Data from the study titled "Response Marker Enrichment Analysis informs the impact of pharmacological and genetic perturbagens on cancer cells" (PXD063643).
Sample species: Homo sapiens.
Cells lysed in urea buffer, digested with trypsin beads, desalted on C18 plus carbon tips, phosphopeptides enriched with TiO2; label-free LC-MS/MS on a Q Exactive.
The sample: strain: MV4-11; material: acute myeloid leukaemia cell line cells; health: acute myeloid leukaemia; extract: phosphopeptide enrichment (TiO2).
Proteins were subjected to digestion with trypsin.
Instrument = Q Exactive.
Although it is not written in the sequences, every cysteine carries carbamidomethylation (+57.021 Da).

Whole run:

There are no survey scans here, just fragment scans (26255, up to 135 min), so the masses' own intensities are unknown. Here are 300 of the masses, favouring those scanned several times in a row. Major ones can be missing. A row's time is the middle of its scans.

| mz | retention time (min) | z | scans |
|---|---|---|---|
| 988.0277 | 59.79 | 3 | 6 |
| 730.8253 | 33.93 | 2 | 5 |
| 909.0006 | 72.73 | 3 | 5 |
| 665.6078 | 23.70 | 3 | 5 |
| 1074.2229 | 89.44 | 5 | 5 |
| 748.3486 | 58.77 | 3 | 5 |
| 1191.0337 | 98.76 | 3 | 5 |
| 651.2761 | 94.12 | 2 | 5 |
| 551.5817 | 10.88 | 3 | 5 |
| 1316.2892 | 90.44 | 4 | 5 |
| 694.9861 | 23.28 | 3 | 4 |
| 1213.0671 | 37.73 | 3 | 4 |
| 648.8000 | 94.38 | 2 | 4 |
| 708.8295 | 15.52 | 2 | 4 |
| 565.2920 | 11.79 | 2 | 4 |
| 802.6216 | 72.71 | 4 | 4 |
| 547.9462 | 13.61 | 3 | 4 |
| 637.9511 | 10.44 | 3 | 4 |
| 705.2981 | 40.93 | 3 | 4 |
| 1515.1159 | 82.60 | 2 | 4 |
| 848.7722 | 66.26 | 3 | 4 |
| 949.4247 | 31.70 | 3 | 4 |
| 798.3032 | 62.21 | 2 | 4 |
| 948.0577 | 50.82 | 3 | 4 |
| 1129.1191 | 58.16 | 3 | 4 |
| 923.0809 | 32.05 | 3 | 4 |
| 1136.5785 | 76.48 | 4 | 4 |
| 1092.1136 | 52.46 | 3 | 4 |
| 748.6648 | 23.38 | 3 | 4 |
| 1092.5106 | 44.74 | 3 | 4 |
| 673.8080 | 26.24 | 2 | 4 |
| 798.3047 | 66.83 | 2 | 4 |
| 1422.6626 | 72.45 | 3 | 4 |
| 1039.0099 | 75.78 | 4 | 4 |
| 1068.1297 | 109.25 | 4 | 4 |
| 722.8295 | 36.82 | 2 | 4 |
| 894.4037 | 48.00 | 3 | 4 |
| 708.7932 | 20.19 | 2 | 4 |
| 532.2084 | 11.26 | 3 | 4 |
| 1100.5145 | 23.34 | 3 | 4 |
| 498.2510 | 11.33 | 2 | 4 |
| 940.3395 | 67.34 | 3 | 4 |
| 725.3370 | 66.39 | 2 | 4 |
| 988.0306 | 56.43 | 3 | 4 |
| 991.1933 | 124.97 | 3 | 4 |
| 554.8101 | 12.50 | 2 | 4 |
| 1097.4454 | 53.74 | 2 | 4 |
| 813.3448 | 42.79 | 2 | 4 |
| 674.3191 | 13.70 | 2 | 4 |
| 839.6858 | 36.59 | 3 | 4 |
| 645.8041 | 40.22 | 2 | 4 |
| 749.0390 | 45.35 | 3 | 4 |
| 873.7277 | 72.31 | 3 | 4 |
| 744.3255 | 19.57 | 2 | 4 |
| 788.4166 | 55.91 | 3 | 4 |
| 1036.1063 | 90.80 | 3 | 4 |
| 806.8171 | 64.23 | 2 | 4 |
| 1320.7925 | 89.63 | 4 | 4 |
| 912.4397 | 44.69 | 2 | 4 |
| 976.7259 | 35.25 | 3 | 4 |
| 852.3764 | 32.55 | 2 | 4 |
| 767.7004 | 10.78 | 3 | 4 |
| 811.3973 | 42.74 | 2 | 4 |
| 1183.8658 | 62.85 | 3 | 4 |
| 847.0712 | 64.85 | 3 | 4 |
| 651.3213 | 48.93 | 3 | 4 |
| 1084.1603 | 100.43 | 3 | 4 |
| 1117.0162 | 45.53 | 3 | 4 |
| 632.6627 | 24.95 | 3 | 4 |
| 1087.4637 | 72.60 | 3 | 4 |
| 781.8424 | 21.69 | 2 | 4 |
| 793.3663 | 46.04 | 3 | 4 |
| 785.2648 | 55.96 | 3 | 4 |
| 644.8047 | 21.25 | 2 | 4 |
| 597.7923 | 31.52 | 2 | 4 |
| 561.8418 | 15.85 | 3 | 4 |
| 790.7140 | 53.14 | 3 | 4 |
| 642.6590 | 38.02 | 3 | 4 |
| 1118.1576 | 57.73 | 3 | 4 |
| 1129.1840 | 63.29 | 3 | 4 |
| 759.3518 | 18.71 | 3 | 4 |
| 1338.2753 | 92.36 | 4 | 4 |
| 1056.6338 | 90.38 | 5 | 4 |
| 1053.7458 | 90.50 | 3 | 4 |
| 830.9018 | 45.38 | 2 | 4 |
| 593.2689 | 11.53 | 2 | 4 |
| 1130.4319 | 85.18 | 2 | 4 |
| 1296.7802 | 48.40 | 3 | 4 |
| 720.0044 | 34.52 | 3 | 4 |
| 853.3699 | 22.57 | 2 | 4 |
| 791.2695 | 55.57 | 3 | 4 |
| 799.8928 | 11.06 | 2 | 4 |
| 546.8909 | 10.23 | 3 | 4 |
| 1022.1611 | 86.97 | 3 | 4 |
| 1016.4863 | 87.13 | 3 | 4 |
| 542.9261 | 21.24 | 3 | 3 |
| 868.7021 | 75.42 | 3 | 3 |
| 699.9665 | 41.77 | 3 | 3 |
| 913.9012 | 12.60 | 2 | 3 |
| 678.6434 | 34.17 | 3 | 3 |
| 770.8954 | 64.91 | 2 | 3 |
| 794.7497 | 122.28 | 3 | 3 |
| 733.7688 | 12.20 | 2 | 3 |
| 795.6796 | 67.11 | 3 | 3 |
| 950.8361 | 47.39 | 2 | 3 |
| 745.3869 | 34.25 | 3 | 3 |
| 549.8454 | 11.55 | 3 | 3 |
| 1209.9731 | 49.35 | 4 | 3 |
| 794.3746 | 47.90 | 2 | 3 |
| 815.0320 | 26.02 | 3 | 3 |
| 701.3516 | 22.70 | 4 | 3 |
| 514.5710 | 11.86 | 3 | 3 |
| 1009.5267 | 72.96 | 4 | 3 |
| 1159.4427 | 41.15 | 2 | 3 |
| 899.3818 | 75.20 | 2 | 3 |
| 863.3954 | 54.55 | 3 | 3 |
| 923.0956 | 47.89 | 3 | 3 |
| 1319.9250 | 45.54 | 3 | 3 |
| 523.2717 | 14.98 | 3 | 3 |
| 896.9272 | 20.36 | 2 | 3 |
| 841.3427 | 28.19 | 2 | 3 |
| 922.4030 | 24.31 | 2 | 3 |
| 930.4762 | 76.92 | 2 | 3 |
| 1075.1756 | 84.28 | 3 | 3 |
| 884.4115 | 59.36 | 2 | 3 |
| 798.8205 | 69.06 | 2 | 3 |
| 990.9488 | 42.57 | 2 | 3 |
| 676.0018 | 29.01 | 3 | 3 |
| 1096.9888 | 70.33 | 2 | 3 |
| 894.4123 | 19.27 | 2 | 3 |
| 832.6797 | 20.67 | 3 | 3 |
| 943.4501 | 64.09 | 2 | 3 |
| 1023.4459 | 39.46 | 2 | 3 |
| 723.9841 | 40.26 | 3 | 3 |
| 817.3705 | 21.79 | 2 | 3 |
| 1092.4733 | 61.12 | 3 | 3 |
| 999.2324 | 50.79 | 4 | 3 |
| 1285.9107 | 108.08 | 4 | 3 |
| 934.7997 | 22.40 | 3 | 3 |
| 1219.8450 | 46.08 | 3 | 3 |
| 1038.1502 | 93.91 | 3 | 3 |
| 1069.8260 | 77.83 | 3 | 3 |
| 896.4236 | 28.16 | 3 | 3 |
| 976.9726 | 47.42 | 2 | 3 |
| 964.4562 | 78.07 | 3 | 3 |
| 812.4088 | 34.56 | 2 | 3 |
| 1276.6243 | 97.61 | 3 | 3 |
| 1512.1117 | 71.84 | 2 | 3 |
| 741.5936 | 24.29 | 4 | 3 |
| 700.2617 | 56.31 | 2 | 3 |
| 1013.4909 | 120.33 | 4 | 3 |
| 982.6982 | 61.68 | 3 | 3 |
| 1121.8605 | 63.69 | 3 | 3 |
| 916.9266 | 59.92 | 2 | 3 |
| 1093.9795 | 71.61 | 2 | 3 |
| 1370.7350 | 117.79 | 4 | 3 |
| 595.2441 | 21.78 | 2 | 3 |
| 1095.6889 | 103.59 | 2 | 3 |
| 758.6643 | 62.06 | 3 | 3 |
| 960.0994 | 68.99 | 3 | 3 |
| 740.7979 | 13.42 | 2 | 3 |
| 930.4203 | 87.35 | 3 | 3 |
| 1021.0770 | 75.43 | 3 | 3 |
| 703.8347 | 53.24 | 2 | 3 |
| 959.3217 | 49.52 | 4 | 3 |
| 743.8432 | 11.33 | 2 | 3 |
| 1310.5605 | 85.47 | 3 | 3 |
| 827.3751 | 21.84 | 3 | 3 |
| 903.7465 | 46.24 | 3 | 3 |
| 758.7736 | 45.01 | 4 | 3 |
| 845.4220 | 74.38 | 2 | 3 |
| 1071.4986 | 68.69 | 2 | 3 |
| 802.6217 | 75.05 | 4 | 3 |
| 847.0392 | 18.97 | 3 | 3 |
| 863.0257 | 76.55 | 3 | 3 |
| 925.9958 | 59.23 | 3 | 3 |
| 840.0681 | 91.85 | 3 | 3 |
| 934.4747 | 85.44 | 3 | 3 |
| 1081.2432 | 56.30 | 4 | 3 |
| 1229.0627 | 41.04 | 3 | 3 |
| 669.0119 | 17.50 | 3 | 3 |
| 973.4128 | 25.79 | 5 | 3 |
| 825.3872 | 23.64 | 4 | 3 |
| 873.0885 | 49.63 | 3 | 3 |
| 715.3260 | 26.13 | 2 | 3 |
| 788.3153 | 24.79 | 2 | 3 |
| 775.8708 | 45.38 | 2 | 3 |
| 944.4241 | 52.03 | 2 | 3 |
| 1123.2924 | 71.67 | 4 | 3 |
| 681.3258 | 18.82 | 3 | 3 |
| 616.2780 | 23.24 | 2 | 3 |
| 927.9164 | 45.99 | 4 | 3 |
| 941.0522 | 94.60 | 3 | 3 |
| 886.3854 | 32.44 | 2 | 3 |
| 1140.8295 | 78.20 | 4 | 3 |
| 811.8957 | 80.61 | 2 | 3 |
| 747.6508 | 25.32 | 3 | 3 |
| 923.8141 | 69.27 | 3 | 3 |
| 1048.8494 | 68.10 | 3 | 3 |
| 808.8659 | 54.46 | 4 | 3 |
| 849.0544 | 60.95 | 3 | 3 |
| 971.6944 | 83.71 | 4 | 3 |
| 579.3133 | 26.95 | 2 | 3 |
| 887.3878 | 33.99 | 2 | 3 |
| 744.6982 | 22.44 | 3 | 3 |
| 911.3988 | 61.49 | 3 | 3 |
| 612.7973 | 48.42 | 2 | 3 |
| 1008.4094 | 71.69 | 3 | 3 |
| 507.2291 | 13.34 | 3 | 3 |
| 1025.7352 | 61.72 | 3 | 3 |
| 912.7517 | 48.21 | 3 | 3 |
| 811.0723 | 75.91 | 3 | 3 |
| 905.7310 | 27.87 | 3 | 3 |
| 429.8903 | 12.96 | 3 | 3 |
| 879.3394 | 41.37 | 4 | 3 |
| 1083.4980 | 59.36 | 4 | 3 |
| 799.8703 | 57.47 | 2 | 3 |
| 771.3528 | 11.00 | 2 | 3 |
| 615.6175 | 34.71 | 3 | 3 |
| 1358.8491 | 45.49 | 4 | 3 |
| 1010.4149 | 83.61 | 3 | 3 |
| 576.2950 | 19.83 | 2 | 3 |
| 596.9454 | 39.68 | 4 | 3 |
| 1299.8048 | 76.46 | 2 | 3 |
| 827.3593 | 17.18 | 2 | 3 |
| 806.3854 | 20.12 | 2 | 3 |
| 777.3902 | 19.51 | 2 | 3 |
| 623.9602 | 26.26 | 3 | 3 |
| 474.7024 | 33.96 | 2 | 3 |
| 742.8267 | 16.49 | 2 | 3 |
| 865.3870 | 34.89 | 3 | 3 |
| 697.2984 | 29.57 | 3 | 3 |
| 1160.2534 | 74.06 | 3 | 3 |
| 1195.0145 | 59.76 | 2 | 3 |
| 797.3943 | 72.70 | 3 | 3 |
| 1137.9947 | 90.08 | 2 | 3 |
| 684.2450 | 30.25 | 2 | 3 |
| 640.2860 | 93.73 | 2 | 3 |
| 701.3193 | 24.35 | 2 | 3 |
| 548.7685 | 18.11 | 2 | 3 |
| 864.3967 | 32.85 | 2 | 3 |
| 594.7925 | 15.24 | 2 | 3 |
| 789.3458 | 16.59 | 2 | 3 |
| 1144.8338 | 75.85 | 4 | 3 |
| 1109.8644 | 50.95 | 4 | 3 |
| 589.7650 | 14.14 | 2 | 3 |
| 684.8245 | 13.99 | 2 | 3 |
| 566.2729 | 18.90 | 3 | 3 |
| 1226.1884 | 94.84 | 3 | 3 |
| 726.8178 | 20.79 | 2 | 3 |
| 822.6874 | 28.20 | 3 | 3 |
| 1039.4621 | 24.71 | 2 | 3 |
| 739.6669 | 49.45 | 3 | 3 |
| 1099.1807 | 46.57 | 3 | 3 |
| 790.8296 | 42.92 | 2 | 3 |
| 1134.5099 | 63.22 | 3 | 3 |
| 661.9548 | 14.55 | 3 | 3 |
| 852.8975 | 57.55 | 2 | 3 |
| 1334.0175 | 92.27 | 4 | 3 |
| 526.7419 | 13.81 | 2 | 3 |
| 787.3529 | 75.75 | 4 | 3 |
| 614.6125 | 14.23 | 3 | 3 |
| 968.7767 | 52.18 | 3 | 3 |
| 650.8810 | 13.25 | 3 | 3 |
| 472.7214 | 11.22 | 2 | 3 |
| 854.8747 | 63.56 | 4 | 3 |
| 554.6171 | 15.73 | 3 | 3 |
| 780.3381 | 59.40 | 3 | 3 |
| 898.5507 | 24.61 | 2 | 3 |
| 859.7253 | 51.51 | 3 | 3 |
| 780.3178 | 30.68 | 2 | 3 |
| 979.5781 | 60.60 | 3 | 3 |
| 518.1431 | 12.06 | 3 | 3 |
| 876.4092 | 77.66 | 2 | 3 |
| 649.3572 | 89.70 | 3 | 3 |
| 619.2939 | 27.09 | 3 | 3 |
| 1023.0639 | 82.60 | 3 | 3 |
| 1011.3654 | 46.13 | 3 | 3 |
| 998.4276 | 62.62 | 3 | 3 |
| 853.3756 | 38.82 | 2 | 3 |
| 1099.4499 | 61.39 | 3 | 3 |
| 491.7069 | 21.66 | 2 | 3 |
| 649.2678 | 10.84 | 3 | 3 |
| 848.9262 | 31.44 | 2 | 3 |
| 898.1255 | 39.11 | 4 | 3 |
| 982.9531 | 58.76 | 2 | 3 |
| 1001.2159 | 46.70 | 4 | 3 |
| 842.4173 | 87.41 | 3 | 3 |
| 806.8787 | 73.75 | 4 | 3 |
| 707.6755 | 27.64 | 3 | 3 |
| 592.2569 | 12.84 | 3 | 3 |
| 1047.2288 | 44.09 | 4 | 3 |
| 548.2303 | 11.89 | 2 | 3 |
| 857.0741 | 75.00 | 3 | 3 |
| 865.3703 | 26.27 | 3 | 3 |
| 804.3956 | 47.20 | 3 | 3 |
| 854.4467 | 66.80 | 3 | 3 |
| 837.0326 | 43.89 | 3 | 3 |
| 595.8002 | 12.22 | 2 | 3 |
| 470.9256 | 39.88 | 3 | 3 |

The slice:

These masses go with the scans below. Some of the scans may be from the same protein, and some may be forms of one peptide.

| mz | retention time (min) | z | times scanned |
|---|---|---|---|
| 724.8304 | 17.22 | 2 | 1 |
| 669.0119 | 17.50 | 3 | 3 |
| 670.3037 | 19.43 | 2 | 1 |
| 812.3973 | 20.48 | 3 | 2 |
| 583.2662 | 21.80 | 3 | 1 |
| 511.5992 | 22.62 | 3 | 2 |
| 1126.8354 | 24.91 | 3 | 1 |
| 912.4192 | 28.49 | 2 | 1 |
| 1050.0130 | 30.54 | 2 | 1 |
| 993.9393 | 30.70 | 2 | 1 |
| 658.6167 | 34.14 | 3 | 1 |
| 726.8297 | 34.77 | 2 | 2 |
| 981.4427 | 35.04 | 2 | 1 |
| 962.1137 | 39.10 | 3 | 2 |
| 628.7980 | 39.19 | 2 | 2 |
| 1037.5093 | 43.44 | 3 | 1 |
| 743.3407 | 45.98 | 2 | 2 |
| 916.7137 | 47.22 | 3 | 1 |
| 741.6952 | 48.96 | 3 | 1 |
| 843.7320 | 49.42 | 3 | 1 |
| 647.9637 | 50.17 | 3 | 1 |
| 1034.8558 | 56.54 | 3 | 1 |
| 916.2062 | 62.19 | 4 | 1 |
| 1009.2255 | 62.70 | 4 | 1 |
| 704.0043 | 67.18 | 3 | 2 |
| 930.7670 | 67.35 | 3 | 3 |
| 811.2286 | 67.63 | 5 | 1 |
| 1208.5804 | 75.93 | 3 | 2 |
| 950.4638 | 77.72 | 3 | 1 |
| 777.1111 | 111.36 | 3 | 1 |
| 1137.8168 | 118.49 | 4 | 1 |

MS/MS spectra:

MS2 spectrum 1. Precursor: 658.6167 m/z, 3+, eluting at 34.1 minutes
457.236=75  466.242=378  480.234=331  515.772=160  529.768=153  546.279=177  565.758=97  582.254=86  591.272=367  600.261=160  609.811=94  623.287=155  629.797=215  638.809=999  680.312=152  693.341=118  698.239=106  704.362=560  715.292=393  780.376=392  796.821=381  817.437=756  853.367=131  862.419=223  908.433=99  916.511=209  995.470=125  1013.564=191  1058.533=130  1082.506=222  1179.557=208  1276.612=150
Candidate peptides:
1. LGGS[+79.9663]TSDPPSSQSFSFHR | 45%
2. LGGST[+79.9663]SDPPSSQSFSFHR | 35%
3. LGGSTS[+79.9663]DPPSSQSFSFHR | 20%
From: Beta-1-syntrophin (SNTB1, Q13884)
Identified fragments, assuming the first:
- 546.279: y4
- 600.261: b7-98
- 629.797: y11-18^2+
- 638.809: y11^2+
- 693.341: y5
- 698.239: b7
- 780.376: y6
- 908.433: y7
- 995.470: y8
- 1082.506: y9
- 1179.557: y10
- 1276.612: y11

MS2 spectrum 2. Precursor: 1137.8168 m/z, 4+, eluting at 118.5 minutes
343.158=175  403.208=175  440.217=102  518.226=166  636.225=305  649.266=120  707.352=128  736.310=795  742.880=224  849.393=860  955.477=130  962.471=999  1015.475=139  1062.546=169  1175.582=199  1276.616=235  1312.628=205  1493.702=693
Candidate peptides:
1. VDTLTGEVNFLKYLFLTELS[+79.9663]QVQTHISDTNVILSMDNNR | 10%
2. VDTLTGEVNFLKYLFLTELSQVQTHIS[+79.9663]DTNVILSMDNNR | 10%
3. VDTLTGEVNFLKYLFLTELSQVQT[+79.9663]HISDTNVILSMDNNR | 10%
4. VDTLTGEVNFLKYLFLT[+79.9663]ELSQVQTHISDTNVILSMDNNR | 5%
From: Keratin, type II cytoskeletal 1b (KRT77, Q7Z794) (or a close relative), a common contaminant, if the peptide is right
Identified fragments, assuming the first:
- 343.158: internal EVN
- 403.208: y3
- 518.226: y4
- 649.266: y5
- 736.310: y6
- 849.393: y7
- 962.471: y8
- 1175.582: y10
- 1276.616: y11

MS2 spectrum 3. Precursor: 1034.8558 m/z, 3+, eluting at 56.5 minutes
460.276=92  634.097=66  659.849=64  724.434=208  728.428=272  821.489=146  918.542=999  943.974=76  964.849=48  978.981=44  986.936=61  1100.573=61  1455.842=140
Candidate peptides:
1. NSPGLGSLVS[+79.9663]PHGPHMPPAASIPPPPGLGGVK | 25%
2. NS[+79.9663]PGLGSLVSPHGPHMPPAASIPPPPGLGGVK | 20%
3. NSPGLGSLVSPHGPHMPPAAS[+79.9663]IPPPPGLGGVK | 10%
4. NSPGLGS[+79.9663]LVSPHGPHMPPAASIPPPPGLGGVK | 5%
From: RING finger protein 214 (RNF214, Q8ND24), if the peptide is right
Identified fragments, assuming the first:
- 724.434: y8
- 821.489: y9
- 918.542: y10
- 943.974: b20-98^2+

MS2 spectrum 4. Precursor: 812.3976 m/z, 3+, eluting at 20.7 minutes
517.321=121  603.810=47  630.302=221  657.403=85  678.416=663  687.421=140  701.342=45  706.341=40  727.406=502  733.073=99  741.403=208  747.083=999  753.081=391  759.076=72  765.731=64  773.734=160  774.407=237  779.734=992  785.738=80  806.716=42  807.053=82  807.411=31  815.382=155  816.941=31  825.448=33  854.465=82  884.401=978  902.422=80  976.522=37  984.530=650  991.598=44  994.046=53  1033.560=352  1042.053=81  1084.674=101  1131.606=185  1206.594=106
Candidate peptides:
1. RVGMADANS[+79.9663]PPKPLSKPRT[+79.9663]PR | 80%
2. RVGMADANS[+79.9663]PPKPLS[+79.9663]KPRTPR | 10%
From: DNA (cytosine-5)-methyltransferase 1 (DNMT1, P26358)
Identified fragments, assuming the first:
- 517.321: y9-98^2+
- 603.810: b12-98^2+
- 630.302: b6
- 678.416: y12-98^2+
- 701.342: b7
- 706.341: y5
- 727.406: y12^2+
- 779.734: precursor-98^3+
- 806.716: precursor-17^3+
- 807.053: precursor-17^3+ M+1
- 815.382: b8
- 854.465: y15-98^2+
- 884.401: b9-98
- 1131.606: y9

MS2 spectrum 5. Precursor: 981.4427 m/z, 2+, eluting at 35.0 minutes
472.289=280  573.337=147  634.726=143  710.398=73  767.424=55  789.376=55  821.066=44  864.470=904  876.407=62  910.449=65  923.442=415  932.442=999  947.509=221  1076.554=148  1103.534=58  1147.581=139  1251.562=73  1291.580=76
Candidate peptides:
1. LSSWDQAET[+79.9663]PGHTPSLR | 99%
From: Splicing factor 3B subunit 1 (SF3B1, O75533)
Identified fragments:
- 472.289: y4
- 573.337: y5
- 710.398: y6
- 767.424: y7
- 864.470: y8
- 947.509: y9-98
- 1076.554: y10-98
- 1147.581: y11-98
- 1291.580: b12-98

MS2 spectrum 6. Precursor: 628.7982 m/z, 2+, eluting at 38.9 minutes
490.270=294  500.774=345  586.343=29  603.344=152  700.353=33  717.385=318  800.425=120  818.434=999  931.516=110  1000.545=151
Candidate peptides:
1. SAS[+79.9663]ITNLSLDR | 90%
2. S[+79.9663]ASITNLSLDR | 5%
From: 1-phosphatidylinositol 3-phosphate 5-kinase (PIKFYVE, Q9Y2I7)
Identified fragments, assuming the first:
- 500.774: y9-98^2+
- 603.344: y5
- 700.353: y6-17
- 717.385: y6
- 800.425: y7-18
- 818.434: y7
- 931.516: y8
- 1000.545: y9-98

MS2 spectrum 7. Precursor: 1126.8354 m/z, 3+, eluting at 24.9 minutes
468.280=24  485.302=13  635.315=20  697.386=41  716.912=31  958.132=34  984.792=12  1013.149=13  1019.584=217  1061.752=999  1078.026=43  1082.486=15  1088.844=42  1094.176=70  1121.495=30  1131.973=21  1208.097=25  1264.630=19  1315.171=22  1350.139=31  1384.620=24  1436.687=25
Candidate peptides:
1. S[+79.9663]LENETLNKEEDCHS[+79.9663]PTSKPPKPDQPLK | 35%
2. SLENET[+79.9663]LNKEEDCHS[+79.9663]PTSKPPKPDQPLK | 15%
From: Eukaryotic translation initiation factor 4B (EIF4B, P23588), if the peptide is right
Identified fragments, assuming the first:
- 468.280: y4-17
- 485.302: y4
- 697.386: y6
- 716.912: y13^2+
- 1019.584: y9
- 1094.176: precursor-98^3+
- 1384.620: b12-98

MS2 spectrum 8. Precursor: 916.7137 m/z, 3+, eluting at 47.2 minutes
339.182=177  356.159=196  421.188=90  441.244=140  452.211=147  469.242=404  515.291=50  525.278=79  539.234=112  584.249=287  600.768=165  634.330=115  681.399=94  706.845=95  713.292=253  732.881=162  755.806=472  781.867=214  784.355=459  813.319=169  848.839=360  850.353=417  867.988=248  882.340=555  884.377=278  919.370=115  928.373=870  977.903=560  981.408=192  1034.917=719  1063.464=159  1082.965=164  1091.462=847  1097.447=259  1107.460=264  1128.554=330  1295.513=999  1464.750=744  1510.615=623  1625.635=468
Candidate peptides:
1. TAS[+79.9663]NIIDVSAADSQGMEQHEYMDR | 80%
2. T[+79.9663]ASNIIDVSAADSQGMEQHEYMDR | 20%
From: Ragulator complex protein LAMTOR1 (LAMTOR1, Q6IAA8)
Identified fragments, assuming the first:
- 356.159: b4-98
- 421.188: y3
- 469.242: b5-98
- 584.249: y4
- 713.292: y5
- 755.806: y12^2+
- 813.319: y13^2+
- 848.839: y14^2+
- 850.353: y6
- 919.370: y16-17^2+
- 1034.917: y18^2+
- 1091.462: y19^2+
- 1107.460: y8
- 1295.513: y10
- 1625.635: y13

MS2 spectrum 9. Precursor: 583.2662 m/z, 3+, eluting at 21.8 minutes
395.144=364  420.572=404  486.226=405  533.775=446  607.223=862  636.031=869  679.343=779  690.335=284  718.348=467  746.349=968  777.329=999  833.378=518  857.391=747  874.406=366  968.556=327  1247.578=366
Candidate peptides:
1. ARS[+79.9663]PDLGPQEQMNPK | 90%
From: Zinc finger and SCAN domain-containing protein 29 (ZSCAN29, Q8IWY8)
Identified fragments:
- 395.144: b3
- 607.223: b5
- 746.349: y6
- 777.329: b7
- 874.406: y7

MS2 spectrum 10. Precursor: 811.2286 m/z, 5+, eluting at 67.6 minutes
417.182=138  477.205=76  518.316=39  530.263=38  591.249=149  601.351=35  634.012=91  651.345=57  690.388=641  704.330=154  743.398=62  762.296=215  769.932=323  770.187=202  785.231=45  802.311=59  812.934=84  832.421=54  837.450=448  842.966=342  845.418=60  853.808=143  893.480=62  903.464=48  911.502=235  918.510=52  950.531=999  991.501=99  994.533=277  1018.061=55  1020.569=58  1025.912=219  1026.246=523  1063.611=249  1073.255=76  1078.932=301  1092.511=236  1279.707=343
Candidate peptides:
1. QAS[+79.9663]PQNLGTPGLLHPQTSPLLHSLVGQHILSVQQFTK | 45%
2. QASPQNLGT[+79.9663]PGLLHPQTSPLLHSLVGQHILSVQQFTK | 10%
From: Multifunctional protein CAD (CAD, P27708), if the peptide is right
Identified fragments, assuming the first:
- 651.345: y5
- 802.311: b7-17
- 837.450: y7
- 842.966: y15^2+
- 911.502: y16^2+
- 950.531: y8
- 1025.912: y28^3+
- 1026.246: y28^3+ M+1
- 1063.611: y9
- 1279.707: y23^2+

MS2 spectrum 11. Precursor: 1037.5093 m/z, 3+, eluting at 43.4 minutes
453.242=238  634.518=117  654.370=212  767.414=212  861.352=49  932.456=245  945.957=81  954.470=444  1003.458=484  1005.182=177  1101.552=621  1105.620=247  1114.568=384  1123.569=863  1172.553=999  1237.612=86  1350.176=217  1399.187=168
Candidate peptides:
1. KWPQGAVPQLPPSAPATSEMTTT[+79.9663]PERPR | 30%
2. KWPQGAVPQLPPSAPATS[+79.9663]EMTTTPERPR | 10%
3. KWPQGAVPQLPPS[+79.9663]APATSEMTTTPERPR | 5%
From: Multifunctional protein CAD (CAD, P27708), if the peptide is right
Identified fragments, assuming the first:
- 654.370: y5
- 767.414: b7
- 954.470: y18-98^2+
- 1003.458: y18^2+
- 1105.620: b10
- 1123.569: y21-98^2+
- 1172.553: y21^2+

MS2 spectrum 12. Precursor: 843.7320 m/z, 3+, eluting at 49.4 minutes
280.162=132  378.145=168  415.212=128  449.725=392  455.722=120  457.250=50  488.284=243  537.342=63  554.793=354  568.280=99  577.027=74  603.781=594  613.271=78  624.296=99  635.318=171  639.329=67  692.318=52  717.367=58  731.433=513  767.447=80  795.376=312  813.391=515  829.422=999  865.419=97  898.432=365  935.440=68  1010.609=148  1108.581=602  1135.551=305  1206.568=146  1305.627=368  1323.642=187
Candidate peptides:
1. LSPFHGSSPPQSTPLS[+79.9663]PPPLT[+79.9663]PK | 90%
From: Dedicator of cytokinesis protein 5 (DOCK5, Q9H7D0)
Identified fragments:
- 280.162: b3-18
- 378.145: internal PLS[+79.9663]
- 415.212: y7^2+
- 449.725: y8-98^2+
- 455.722: b9^2+
- 537.342: y5-98
- 554.793: y10-98^2+
- 568.280: b11^2+
- 603.781: y10^2+
- 613.271: internal PFHGSS
- 635.318: y5
- 639.329: b6
- 731.433: y7-98
- 795.376: b8-18
- 813.391: b8
- 829.422: y7
- 898.432: y8-98
- 1108.581: y10-98
- 1135.551: b11
- 1206.568: y10
- 1305.627: b13-18
- 1323.642: b13

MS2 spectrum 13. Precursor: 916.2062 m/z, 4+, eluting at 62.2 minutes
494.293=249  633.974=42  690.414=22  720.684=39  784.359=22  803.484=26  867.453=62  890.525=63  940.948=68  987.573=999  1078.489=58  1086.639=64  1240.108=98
Candidate peptides:
1. TAS[+79.9663]PLPLRPDAPVEKS[+79.9663]PEETATQVPSLESLTLK | 35%
2. TAS[+79.9663]PLPLRPDAPVEKSPEET[+79.9663]ATQVPSLESLTLK | 5%
From: Chromodomain-helicase-DNA-binding protein 8 (CHD8, Q9HCK8), if the peptide is right
Identified fragments, assuming the first:
- 494.293: y9^2+
- 690.414: y6
- 803.484: y7
- 890.525: y8
- 987.573: y9
- 1086.639: y10

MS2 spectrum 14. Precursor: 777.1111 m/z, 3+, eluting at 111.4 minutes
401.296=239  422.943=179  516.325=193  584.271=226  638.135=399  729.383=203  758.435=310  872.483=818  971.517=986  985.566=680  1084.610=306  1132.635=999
Candidate peptides:
1. FLKPQDIEIIFINIEDLLR | 90%
From: Proto-oncogene vav (VAV1, P15498)
Identified fragments:
- 758.435: y6
- 872.483: y7
- 971.517: b8
- 985.566: y8
- 1084.610: b9
- 1132.635: y9

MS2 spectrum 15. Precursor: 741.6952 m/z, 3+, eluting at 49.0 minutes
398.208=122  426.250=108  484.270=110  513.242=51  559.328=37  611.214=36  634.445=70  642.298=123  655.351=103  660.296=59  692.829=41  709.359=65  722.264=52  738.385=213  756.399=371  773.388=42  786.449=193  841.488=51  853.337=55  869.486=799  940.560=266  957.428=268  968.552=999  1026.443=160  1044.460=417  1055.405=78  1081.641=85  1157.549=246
Candidate peptides:
1. RQQLETLVLSSDLEDGS[+79.9663]PR | 95%
From: Caspase recruitment domain-containing protein 9 (CARD9, Q9H257)
Identified fragments:
- 513.242: y5-98
- 611.214: y5
- 655.351: b5
- 738.385: b6-18
- 756.399: b6
- 841.488: a7
- 853.337: y7
- 869.486: b7
- 940.560: a8
- 957.428: y9-98
- 968.552: b8
- 1044.460: y10-98
- 1055.405: y9
- 1081.641: b9
- 1157.549: y11-98

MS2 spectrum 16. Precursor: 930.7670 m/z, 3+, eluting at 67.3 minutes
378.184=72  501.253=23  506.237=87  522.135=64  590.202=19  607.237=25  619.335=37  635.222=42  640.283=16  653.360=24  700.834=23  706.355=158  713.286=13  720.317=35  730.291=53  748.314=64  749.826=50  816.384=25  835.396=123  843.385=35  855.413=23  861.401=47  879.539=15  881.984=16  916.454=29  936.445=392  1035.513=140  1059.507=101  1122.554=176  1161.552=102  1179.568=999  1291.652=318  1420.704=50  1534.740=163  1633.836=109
Candidate peptides: unidentified

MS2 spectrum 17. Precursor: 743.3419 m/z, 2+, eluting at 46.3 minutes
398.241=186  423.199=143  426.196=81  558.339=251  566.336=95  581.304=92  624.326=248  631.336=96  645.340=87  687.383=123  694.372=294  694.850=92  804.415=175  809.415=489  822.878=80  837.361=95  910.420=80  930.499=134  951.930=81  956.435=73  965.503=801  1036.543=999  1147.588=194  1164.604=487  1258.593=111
Candidate peptides:
1. GS[+79.9663]PQAGVDLSFATR | 90%
From: Beta-1-syntrophin (SNTB1, Q13884)
Identified fragments:
- 423.199: b5-98
- 581.304: y5
- 631.336: y12^2+
- 809.415: y7
- 965.503: y9
- 1036.543: y10
- 1164.604: y11

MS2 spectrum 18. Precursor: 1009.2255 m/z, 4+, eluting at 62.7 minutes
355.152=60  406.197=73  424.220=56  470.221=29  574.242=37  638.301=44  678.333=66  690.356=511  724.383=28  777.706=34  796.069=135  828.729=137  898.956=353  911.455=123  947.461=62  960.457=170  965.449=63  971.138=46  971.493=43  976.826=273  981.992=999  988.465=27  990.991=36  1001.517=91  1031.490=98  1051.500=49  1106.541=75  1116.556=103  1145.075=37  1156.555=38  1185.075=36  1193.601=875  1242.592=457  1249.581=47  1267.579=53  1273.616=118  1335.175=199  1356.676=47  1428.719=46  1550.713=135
Candidate peptides:
1. TEAPAPASSTPQEPWPGPTAPS[+79.9663]PTSRPPWAVDPAFAER | 85%
From: PDZ and LIM domain protein 7 (PDLIM7, Q9NR12)
Identified fragments:
- 424.220: internal PAPAS
- 470.221: b5
- 690.356: y6
- 828.729: y23^3+
- 898.956: y16^2+
- 981.992: y18-98^2+
- 1116.556: y21-98^2+
- 1145.075: y22-98^2+
- 1193.601: y23-98^2+
- 1242.592: y23^2+
- 1267.579: b13
- 1335.175: y25-98^2+
- 1550.713: b15

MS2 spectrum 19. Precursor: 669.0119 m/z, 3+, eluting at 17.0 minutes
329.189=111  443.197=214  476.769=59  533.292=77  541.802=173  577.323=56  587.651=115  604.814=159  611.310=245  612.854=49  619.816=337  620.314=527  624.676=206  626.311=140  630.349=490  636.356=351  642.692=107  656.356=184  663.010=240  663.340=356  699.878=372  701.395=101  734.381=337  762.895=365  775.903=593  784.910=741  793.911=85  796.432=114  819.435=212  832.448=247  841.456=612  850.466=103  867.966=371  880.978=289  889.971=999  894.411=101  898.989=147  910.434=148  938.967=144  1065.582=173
Candidate peptides:
1. KPLTS[+79.9663]SSAAPQRPISTQR | 90%
2. KPLT[+79.9663]SSSAAPQRPISTQR | 5%
From: Microtubule-associated protein RP/EB family member 1 (MAPRE1, Q15691)
Identified fragments, assuming the first:
- 533.292: y9-17^2+
- 541.802: y9^2+
- 577.323: y10^2+
- 612.854: y11^2+
- 626.311: y17^3+
- 636.356: precursor-98^3+
- 656.356: y12^2+
- 663.010: precursor-18^3+
- 663.340: precursor-17^3+
- 699.878: y13^2+
- 701.395: y6
- 734.381: y14-98^2+
- 784.910: y15-98^2+
- 841.456: y16-98^2+
- 889.971: y17-98^2+
- 938.967: y17^2+
- 1065.582: y9-17

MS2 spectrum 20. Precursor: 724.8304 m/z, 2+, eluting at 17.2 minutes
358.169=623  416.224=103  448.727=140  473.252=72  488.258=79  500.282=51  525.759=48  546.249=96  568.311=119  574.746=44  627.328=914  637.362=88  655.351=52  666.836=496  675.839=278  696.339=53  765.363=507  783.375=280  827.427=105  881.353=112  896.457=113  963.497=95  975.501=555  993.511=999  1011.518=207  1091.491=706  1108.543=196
Candidate peptides:
1. GGKDPLSS[+79.9663]PGGPGSR | 95%
From: Echinoderm microtubule-associated protein-like 3 (EML3, Q32P44)
Identified fragments:
- 358.169: b4
- 416.224: y4
- 448.727: y10-98^2+
- 473.252: y5
- 546.249: y11^2+
- 568.311: b6
- 627.328: y7
- 655.351: b7
- 675.839: precursor-98^2+
- 696.339: y8-98
- 783.375: y9-98
- 881.353: y9
- 896.457: y10-98
- 993.511: y11-98
- 1091.491: y11
- 1108.543: y12-98

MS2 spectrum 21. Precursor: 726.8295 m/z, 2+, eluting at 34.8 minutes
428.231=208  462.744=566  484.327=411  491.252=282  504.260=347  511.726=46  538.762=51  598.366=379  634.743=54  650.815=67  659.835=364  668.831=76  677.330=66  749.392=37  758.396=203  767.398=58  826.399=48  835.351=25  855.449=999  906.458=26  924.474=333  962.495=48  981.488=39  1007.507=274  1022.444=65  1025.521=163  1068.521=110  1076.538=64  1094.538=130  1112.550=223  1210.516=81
Candidate peptides:
1. ELSTS[+79.9663]PCNPIVR | 99%
From: Zinc finger protein 106 (ZNF106, Q9H2Y7)
Identified fragments:
- 428.231: y7^2+
- 462.744: y8-98^2+
- 484.327: y4
- 511.726: y8^2+
- 598.366: y5
- 758.396: y6
- 855.449: y7
- 924.474: y8-98
- 1022.444: y8
- 1025.521: y9-98
- 1112.550: y10-98
- 1210.516: y10

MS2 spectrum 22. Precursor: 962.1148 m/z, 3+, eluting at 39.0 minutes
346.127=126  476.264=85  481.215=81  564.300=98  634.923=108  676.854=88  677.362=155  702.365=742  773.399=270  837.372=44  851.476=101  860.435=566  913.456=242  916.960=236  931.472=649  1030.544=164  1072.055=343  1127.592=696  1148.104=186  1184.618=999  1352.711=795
Candidate peptides:
1. SEEETS[+79.9663]PLVTHQNPAGPVASAPELESK | 75%
2. SEEET[+79.9663]SPLVTHQNPAGPVASAPELESK | 10%
From: Neutral amino acid transporter A (SLC1A4, P43007)
Identified fragments, assuming the first:
- 346.127: b3
- 476.264: y4
- 481.215: internal THQN
- 564.300: y11^2+
- 676.854: y14^2+
- 702.365: y6
- 773.399: y7
- 860.435: y8
- 913.456: y9-18
- 916.960: y18^2+
- 931.472: y9
- 1030.544: y10
- 1127.592: y11
- 1184.618: y12
- 1352.711: y14

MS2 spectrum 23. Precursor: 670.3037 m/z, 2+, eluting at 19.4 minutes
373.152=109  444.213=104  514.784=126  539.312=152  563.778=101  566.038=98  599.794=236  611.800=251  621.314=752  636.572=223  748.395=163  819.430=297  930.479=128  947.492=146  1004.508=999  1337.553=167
Candidate peptides:
1. S[+79.9663]PAGQASSSLAQR | 90%
From: Isoform 2 of Diacylglycerol kinase zeta (DGKZ, Q13574-1)
Identified fragments:
- 621.314: precursor-98^2+
- 748.395: y7
- 819.430: y8
- 930.479: y9-17
- 947.492: y9
- 1004.508: y10

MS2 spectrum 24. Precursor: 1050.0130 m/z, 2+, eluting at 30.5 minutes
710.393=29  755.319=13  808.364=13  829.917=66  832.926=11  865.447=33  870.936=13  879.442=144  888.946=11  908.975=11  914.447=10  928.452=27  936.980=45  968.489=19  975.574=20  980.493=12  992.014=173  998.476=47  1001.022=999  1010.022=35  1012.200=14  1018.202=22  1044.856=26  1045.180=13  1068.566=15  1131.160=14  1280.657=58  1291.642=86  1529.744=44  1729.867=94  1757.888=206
Candidate peptides:
1. KGS[+79.9663]DALRPPVPQGEDEVPK | 90%
From: EH domain-binding protein 1-like protein 1 (EHBP1L1, Q8N3D4)
Identified fragments:
- 710.393: b7-98
- 808.364: b7
- 829.917: b16-98^2+
- 865.447: y16-17^2+
- 879.442: b17-98^2+
- 936.980: y18-98^2+
- 998.476: y9
- 1001.022: precursor-98^2+
- 1291.642: y12
- 1529.744: b15-98
- 1729.867: y16-17
- 1757.888: b17-98

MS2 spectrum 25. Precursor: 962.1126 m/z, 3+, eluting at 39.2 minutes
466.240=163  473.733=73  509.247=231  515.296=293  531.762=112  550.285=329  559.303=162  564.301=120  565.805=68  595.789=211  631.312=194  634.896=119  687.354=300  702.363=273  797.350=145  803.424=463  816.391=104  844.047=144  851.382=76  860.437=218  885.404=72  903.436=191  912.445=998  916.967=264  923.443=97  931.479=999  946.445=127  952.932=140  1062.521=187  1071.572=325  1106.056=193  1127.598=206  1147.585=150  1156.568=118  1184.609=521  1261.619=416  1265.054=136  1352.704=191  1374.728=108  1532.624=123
Candidate peptides:
1. SEEETS[+79.9663]PLVTHQNPAGPVASAPELESK | 70%
2. S[+79.9663]EEETSPLVTHQNPAGPVASAPELESK | 10%
3. SEEET[+79.9663]SPLVTHQNPAGPVASAPELESK | 5%
From: Neutral amino acid transporter A (SLC1A4, P43007)
Identified fragments, assuming the first:
- 466.240: y9^2+
- 564.301: y11^2+
- 702.363: y6
- 860.437: y8
- 916.967: y18^2+
- 931.479: y9
- 1071.572: y21^2+
- 1106.056: y22-98^2+
- 1127.598: y11
- 1184.609: y12
- 1352.704: y14
- 1532.624: b13

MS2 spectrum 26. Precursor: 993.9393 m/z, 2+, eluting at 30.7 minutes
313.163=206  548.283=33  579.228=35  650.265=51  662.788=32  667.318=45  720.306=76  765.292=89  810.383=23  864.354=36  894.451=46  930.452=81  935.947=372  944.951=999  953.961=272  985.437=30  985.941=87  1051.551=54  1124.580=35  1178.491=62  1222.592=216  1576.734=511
Candidate peptides:
1. RSS[+79.9663]PAADVQGENFCAAVK | 85%
2. RS[+79.9663]SPAADVQGENFCAAVK | 5%
From: Leukocyte immunoglobulin-like receptor subfamily B member 4 (LILRB4, Q8NHJ6)
Identified fragments, assuming the first:
- 313.163: b3-98
- 548.283: y5
- 579.228: b5
- 650.265: b6
- 667.318: b7-98
- 720.306: b13^2+
- 765.292: b7
- 864.354: b8
- 894.451: b9-98
- 944.951: precursor-98^2+
- 985.437: precursor-17^2+
- 1178.491: b11
- 1222.592: y11
- 1576.734: y15

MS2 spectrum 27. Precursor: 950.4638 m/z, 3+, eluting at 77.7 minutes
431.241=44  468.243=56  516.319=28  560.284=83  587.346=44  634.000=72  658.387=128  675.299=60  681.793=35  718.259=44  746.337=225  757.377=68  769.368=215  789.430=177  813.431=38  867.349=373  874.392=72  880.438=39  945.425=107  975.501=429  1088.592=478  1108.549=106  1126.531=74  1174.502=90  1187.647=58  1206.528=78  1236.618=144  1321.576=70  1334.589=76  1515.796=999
Candidate peptides:
1. TRWS[+79.9663]GAQPLEQPSGSVLWMAAEVIR | 75%
2. T[+79.9663]RWSGAQPLEQPSGSVLWMAAEVIR | 15%
From: Serine/threonine-protein kinase A-Raf (ARAF, P10398)
Identified fragments, assuming the first:
- 468.243: internal QPLE
- 516.319: y4
- 587.346: y5
- 658.387: y6
- 769.368: b7-98
- 789.430: y7
- 813.431: y15-18^2+
- 867.349: b7
- 975.501: y8
- 1088.592: y9
- 1108.549: b10-98
- 1187.647: y10
- 1206.528: b10
- 1236.618: b11-98
- 1334.589: b11
- 1515.796: y14

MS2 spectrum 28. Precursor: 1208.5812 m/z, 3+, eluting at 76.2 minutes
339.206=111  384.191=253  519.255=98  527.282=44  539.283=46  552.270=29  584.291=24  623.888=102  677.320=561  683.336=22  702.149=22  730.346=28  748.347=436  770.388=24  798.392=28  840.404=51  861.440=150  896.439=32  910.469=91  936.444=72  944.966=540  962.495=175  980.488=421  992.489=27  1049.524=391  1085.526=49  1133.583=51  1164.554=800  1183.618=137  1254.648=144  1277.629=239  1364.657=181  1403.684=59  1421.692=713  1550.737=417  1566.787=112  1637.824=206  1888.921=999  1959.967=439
Candidate peptides:
1. S[+79.9663]QSVPASTGLGWGSGLVAPLQEGSIDSTLAGTQDTR | 20%
2. SQSVPAS[+79.9663]TGLGWGSGLVAPLQEGSIDSTLAGTQDTR | 20%
3. SQS[+79.9663]VPASTGLGWGSGLVAPLQEGSIDSTLAGTQDTR | 20%
4. SQSVPASTGLGWGS[+79.9663]GLVAPLQEGSIDSTLAGTQDTR | 15%
From: Neurobeachin-like protein 2 (NBEAL2, Q6ZNJ1), if the peptide is right
Identified fragments, assuming the first:
- 339.206: internal PLQ
- 384.191: b4-98
- 519.255: y4
- 527.282: internal PASTGL
- 552.270: b6-98
- 677.320: y6
- 730.346: y7-18
- 748.347: y7
- 861.440: y8
- 896.439: y17^2+
- 910.469: b10-98
- 936.444: y18-17^2+
- 944.966: y18^2+
- 962.495: y9
- 980.488: y19^2+
- 1049.524: y10
- 1164.554: y11
- 1277.629: y12
- 1364.657: y13
- 1403.684: y14-18
- 1421.692: y14
- 1550.737: y15
- 1566.787: b17-98
- 1637.824: b18-98
- 1888.921: y18
- 1959.967: y19

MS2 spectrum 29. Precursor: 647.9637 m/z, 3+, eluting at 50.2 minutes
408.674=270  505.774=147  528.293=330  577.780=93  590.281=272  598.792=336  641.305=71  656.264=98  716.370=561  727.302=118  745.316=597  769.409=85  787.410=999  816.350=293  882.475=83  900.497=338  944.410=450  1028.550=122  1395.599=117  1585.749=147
Candidate peptides:
1. S[+79.9663]PGDFTSAAQLASTPFHK | 65%
2. SPGDFTS[+79.9663]AAQLASTPFHK | 15%
3. SPGDFT[+79.9663]SAAQLASTPFHK | 5%
From: Mitotic checkpoint serine/threonine-protein kinase BUB1 (BUB1, O43683)
Identified fragments, assuming the first:
- 505.774: y9-18^2+
- 528.293: y4
- 716.370: y6
- 745.316: b8-98
- 769.409: y7-18
- 787.410: y7
- 816.350: b9-98
- 882.475: y8-18
- 900.497: y8
- 944.410: b10-98
- 1028.550: y9

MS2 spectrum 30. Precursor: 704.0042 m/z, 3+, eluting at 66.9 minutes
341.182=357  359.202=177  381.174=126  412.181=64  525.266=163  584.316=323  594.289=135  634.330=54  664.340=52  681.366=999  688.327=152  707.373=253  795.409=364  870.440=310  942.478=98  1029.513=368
Candidate peptides:
1. S[+79.9663]LPAGDALYLSFNPPQPSR | 98%
From: Rho guanine nucleotide exchange factor 2 (ARHGEF2, Q92974)
Identified fragments:
- 341.182: y6^2+
- 359.202: y3
- 412.181: internal PAGDA
- 525.266: internal PAGDAL
- 584.316: y5
- 594.289: b7-98
- 664.340: y6-17
- 681.366: y6
- 707.373: b8-98
- 795.409: y7
- 870.440: b9-98
- 942.478: y8
- 1029.513: y9

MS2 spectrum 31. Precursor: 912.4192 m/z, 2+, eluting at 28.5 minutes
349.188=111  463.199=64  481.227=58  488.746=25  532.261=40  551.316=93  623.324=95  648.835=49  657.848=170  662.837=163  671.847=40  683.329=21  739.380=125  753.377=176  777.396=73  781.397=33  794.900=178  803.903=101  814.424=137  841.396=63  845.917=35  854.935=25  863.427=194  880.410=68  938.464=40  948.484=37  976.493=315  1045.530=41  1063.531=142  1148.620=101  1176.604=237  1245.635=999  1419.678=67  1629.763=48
Candidate peptides:
1. GHLSRPEAQSLS[+79.9663]PYTT | 99%
From: Metastasis-associated protein MTA2 (MTA2, O94776)
Identified fragments:
- 481.227: y4
- 488.746: b9^2+
- 532.261: b10^2+
- 623.324: b12-98^2+
- 671.847: b13-98^2+
- 753.377: b14-98^2+
- 777.396: b7
- 803.903: b15-98^2+
- 863.427: precursor-98^2+
- 976.493: b9
- 1045.530: b10-18
- 1063.531: b10
- 1176.604: b11
- 1245.635: b12-98
- 1629.763: y14

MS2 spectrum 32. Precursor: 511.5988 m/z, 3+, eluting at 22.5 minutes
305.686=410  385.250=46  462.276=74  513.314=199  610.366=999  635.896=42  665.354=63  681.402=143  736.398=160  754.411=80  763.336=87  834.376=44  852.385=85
Candidate peptides:
1. KPLTS[+79.9663]SSAAPQRPI | 35%
2. KPLTSS[+79.9663]SAAPQRPI | 30%
3. KPLT[+79.9663]SSSAAPQRPI | 20%
4. KPLTSSS[+79.9663]AAPQRPI | 5%
From: Microtubule-associated protein RP/EB family member 1 (MAPRE1, Q15691)
Identified fragments, assuming the first:
- 305.686: y5^2+
- 513.314: y4
- 610.366: y5
- 681.402: y6
- 754.411: b8-98
- 763.336: b7-18
- 834.376: b8-18
- 852.385: b8

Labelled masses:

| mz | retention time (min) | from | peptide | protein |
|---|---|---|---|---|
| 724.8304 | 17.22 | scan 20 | GGKDPLSS[+79.9663]PGGPGSR | EML3 |
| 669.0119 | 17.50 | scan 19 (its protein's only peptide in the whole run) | KPLTS[+79.9663]SSAAPQRPISTQR (site uncertain) | MAPRE1 (rests on one peptide) |
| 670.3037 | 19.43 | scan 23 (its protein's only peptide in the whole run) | S[+79.9663]PAGQASSSLAQR | DGKZ (rests on one peptide) |
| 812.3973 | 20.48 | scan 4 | RVGMADANS[+79.9663]PPKPLSKPRT[+79.9663]PR (site uncertain) | DNMT1 |
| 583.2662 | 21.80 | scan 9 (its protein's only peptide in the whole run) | ARS[+79.9663]PDLGPQEQMNPK | ZSCAN29 (rests on one peptide) |
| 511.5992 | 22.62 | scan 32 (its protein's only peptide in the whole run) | KPLTS[+79.9663]SSAAPQRPI (site uncertain) | MAPRE1 (rests on one peptide) |
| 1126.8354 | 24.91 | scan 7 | S[+79.9663]LENETLNKEEDCHS[+79.9663]PTSKPPKPDQPLK (only a guess) | EIF4B, if the peptide is right |
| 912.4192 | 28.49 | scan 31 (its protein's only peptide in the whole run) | GHLSRPEAQSLS[+79.9663]PYTT | MTA2 (rests on one peptide) |
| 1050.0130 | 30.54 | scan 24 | KGS[+79.9663]DALRPPVPQGEDEVPK | EHBP1L1 |
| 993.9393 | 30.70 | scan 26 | RSS[+79.9663]PAADVQGENFCAAVK (site uncertain) | LILRB4 |
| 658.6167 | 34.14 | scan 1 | LGGS[+79.9663]TSDPPSSQSFSFHR (site uncertain) | SNTB1 |
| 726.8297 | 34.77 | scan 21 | ELSTS[+79.9663]PCNPIVR | ZNF106 |
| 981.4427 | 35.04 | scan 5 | LSSWDQAET[+79.9663]PGHTPSLR | SF3B1 |
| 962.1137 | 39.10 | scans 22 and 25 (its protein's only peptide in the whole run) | SEEETS[+79.9663]PLVTHQNPAGPVASAPELESK (site uncertain) | SLC1A4 (rests on one peptide) |
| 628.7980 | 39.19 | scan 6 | SAS[+79.9663]ITNLSLDR (site uncertain) | PIKFYVE |
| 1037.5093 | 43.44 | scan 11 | KWPQGAVPQLPPSAPATSEMTTT[+79.9663]PERPR (only a guess) | CAD, if the peptide is right |
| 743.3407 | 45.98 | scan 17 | GS[+79.9663]PQAGVDLSFATR | SNTB1 |
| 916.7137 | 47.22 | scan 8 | TAS[+79.9663]NIIDVSAADSQGMEQHEYMDR (site uncertain) | LAMTOR1 |
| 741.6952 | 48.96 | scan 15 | RQQLETLVLSSDLEDGS[+79.9663]PR | CARD9 |
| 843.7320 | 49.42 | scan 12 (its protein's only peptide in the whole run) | LSPFHGSSPPQSTPLS[+79.9663]PPPLT[+79.9663]PK | DOCK5 (rests on one peptide) |
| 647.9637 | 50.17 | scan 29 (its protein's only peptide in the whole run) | S[+79.9663]PGDFTSAAQLASTPFHK (site uncertain) | BUB1 (rests on one peptide) |
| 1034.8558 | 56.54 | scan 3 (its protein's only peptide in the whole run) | NSPGLGSLVS[+79.9663]PHGPHMPPAASIPPPPGLGGVK (only a guess) | RNF214, if the peptide is right (rests on one peptide) |
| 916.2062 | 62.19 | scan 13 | TAS[+79.9663]PLPLRPDAPVEKS[+79.9663]PEETATQVPSLESLTLK (only a guess) | CHD8, if the peptide is right |
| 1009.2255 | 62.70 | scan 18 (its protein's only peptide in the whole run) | TEAPAPASSTPQEPWPGPTAPS[+79.9663]PTSRPPWAVDPAFAER | PDLIM7 (rests on one peptide) |
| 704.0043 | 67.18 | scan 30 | S[+79.9663]LPAGDALYLSFNPPQPSR | ARHGEF2 |
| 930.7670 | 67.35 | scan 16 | unknown | - |
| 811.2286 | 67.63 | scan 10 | QAS[+79.9663]PQNLGTPGLLHPQTSPLLHSLVGQHILSVQQFTK (only a guess) | CAD, if the peptide is right |
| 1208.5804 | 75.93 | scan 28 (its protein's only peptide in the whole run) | S[+79.9663]QSVPASTGLGWGSGLVAPLQEGSIDSTLAGTQDTR (only a guess) | NBEAL2, if the peptide is right (rests on one peptide) |
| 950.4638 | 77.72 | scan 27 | TRWS[+79.9663]GAQPLEQPSGSVLWMAAEVIR (site uncertain) | ARAF |
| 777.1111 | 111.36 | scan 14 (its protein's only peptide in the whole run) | FLKPQDIEIIFINIEDLLR | VAV1 (rests on one peptide) |
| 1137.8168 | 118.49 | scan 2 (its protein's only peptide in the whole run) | VDTLTGEVNFLKYLFLTELS[+79.9663]QVQTHISDTNVILSMDNNR (only a guess) | KRT77 (or a close relative), a contaminant, if the peptide is right (rests on one peptide) |

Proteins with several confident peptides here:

- Scans 1 and 17: 2 peptides of Beta-1-syntrophin (SNTB1, Q13884). These scans cover residues 222-239 and 388-401 of its 538 residues.
- Scans 19 and 32: 2 peptides of Microtubule-associated protein RP/EB family member 1 (MAPRE1, Q15691). These scans cover residues 151-168 of its 268 residues.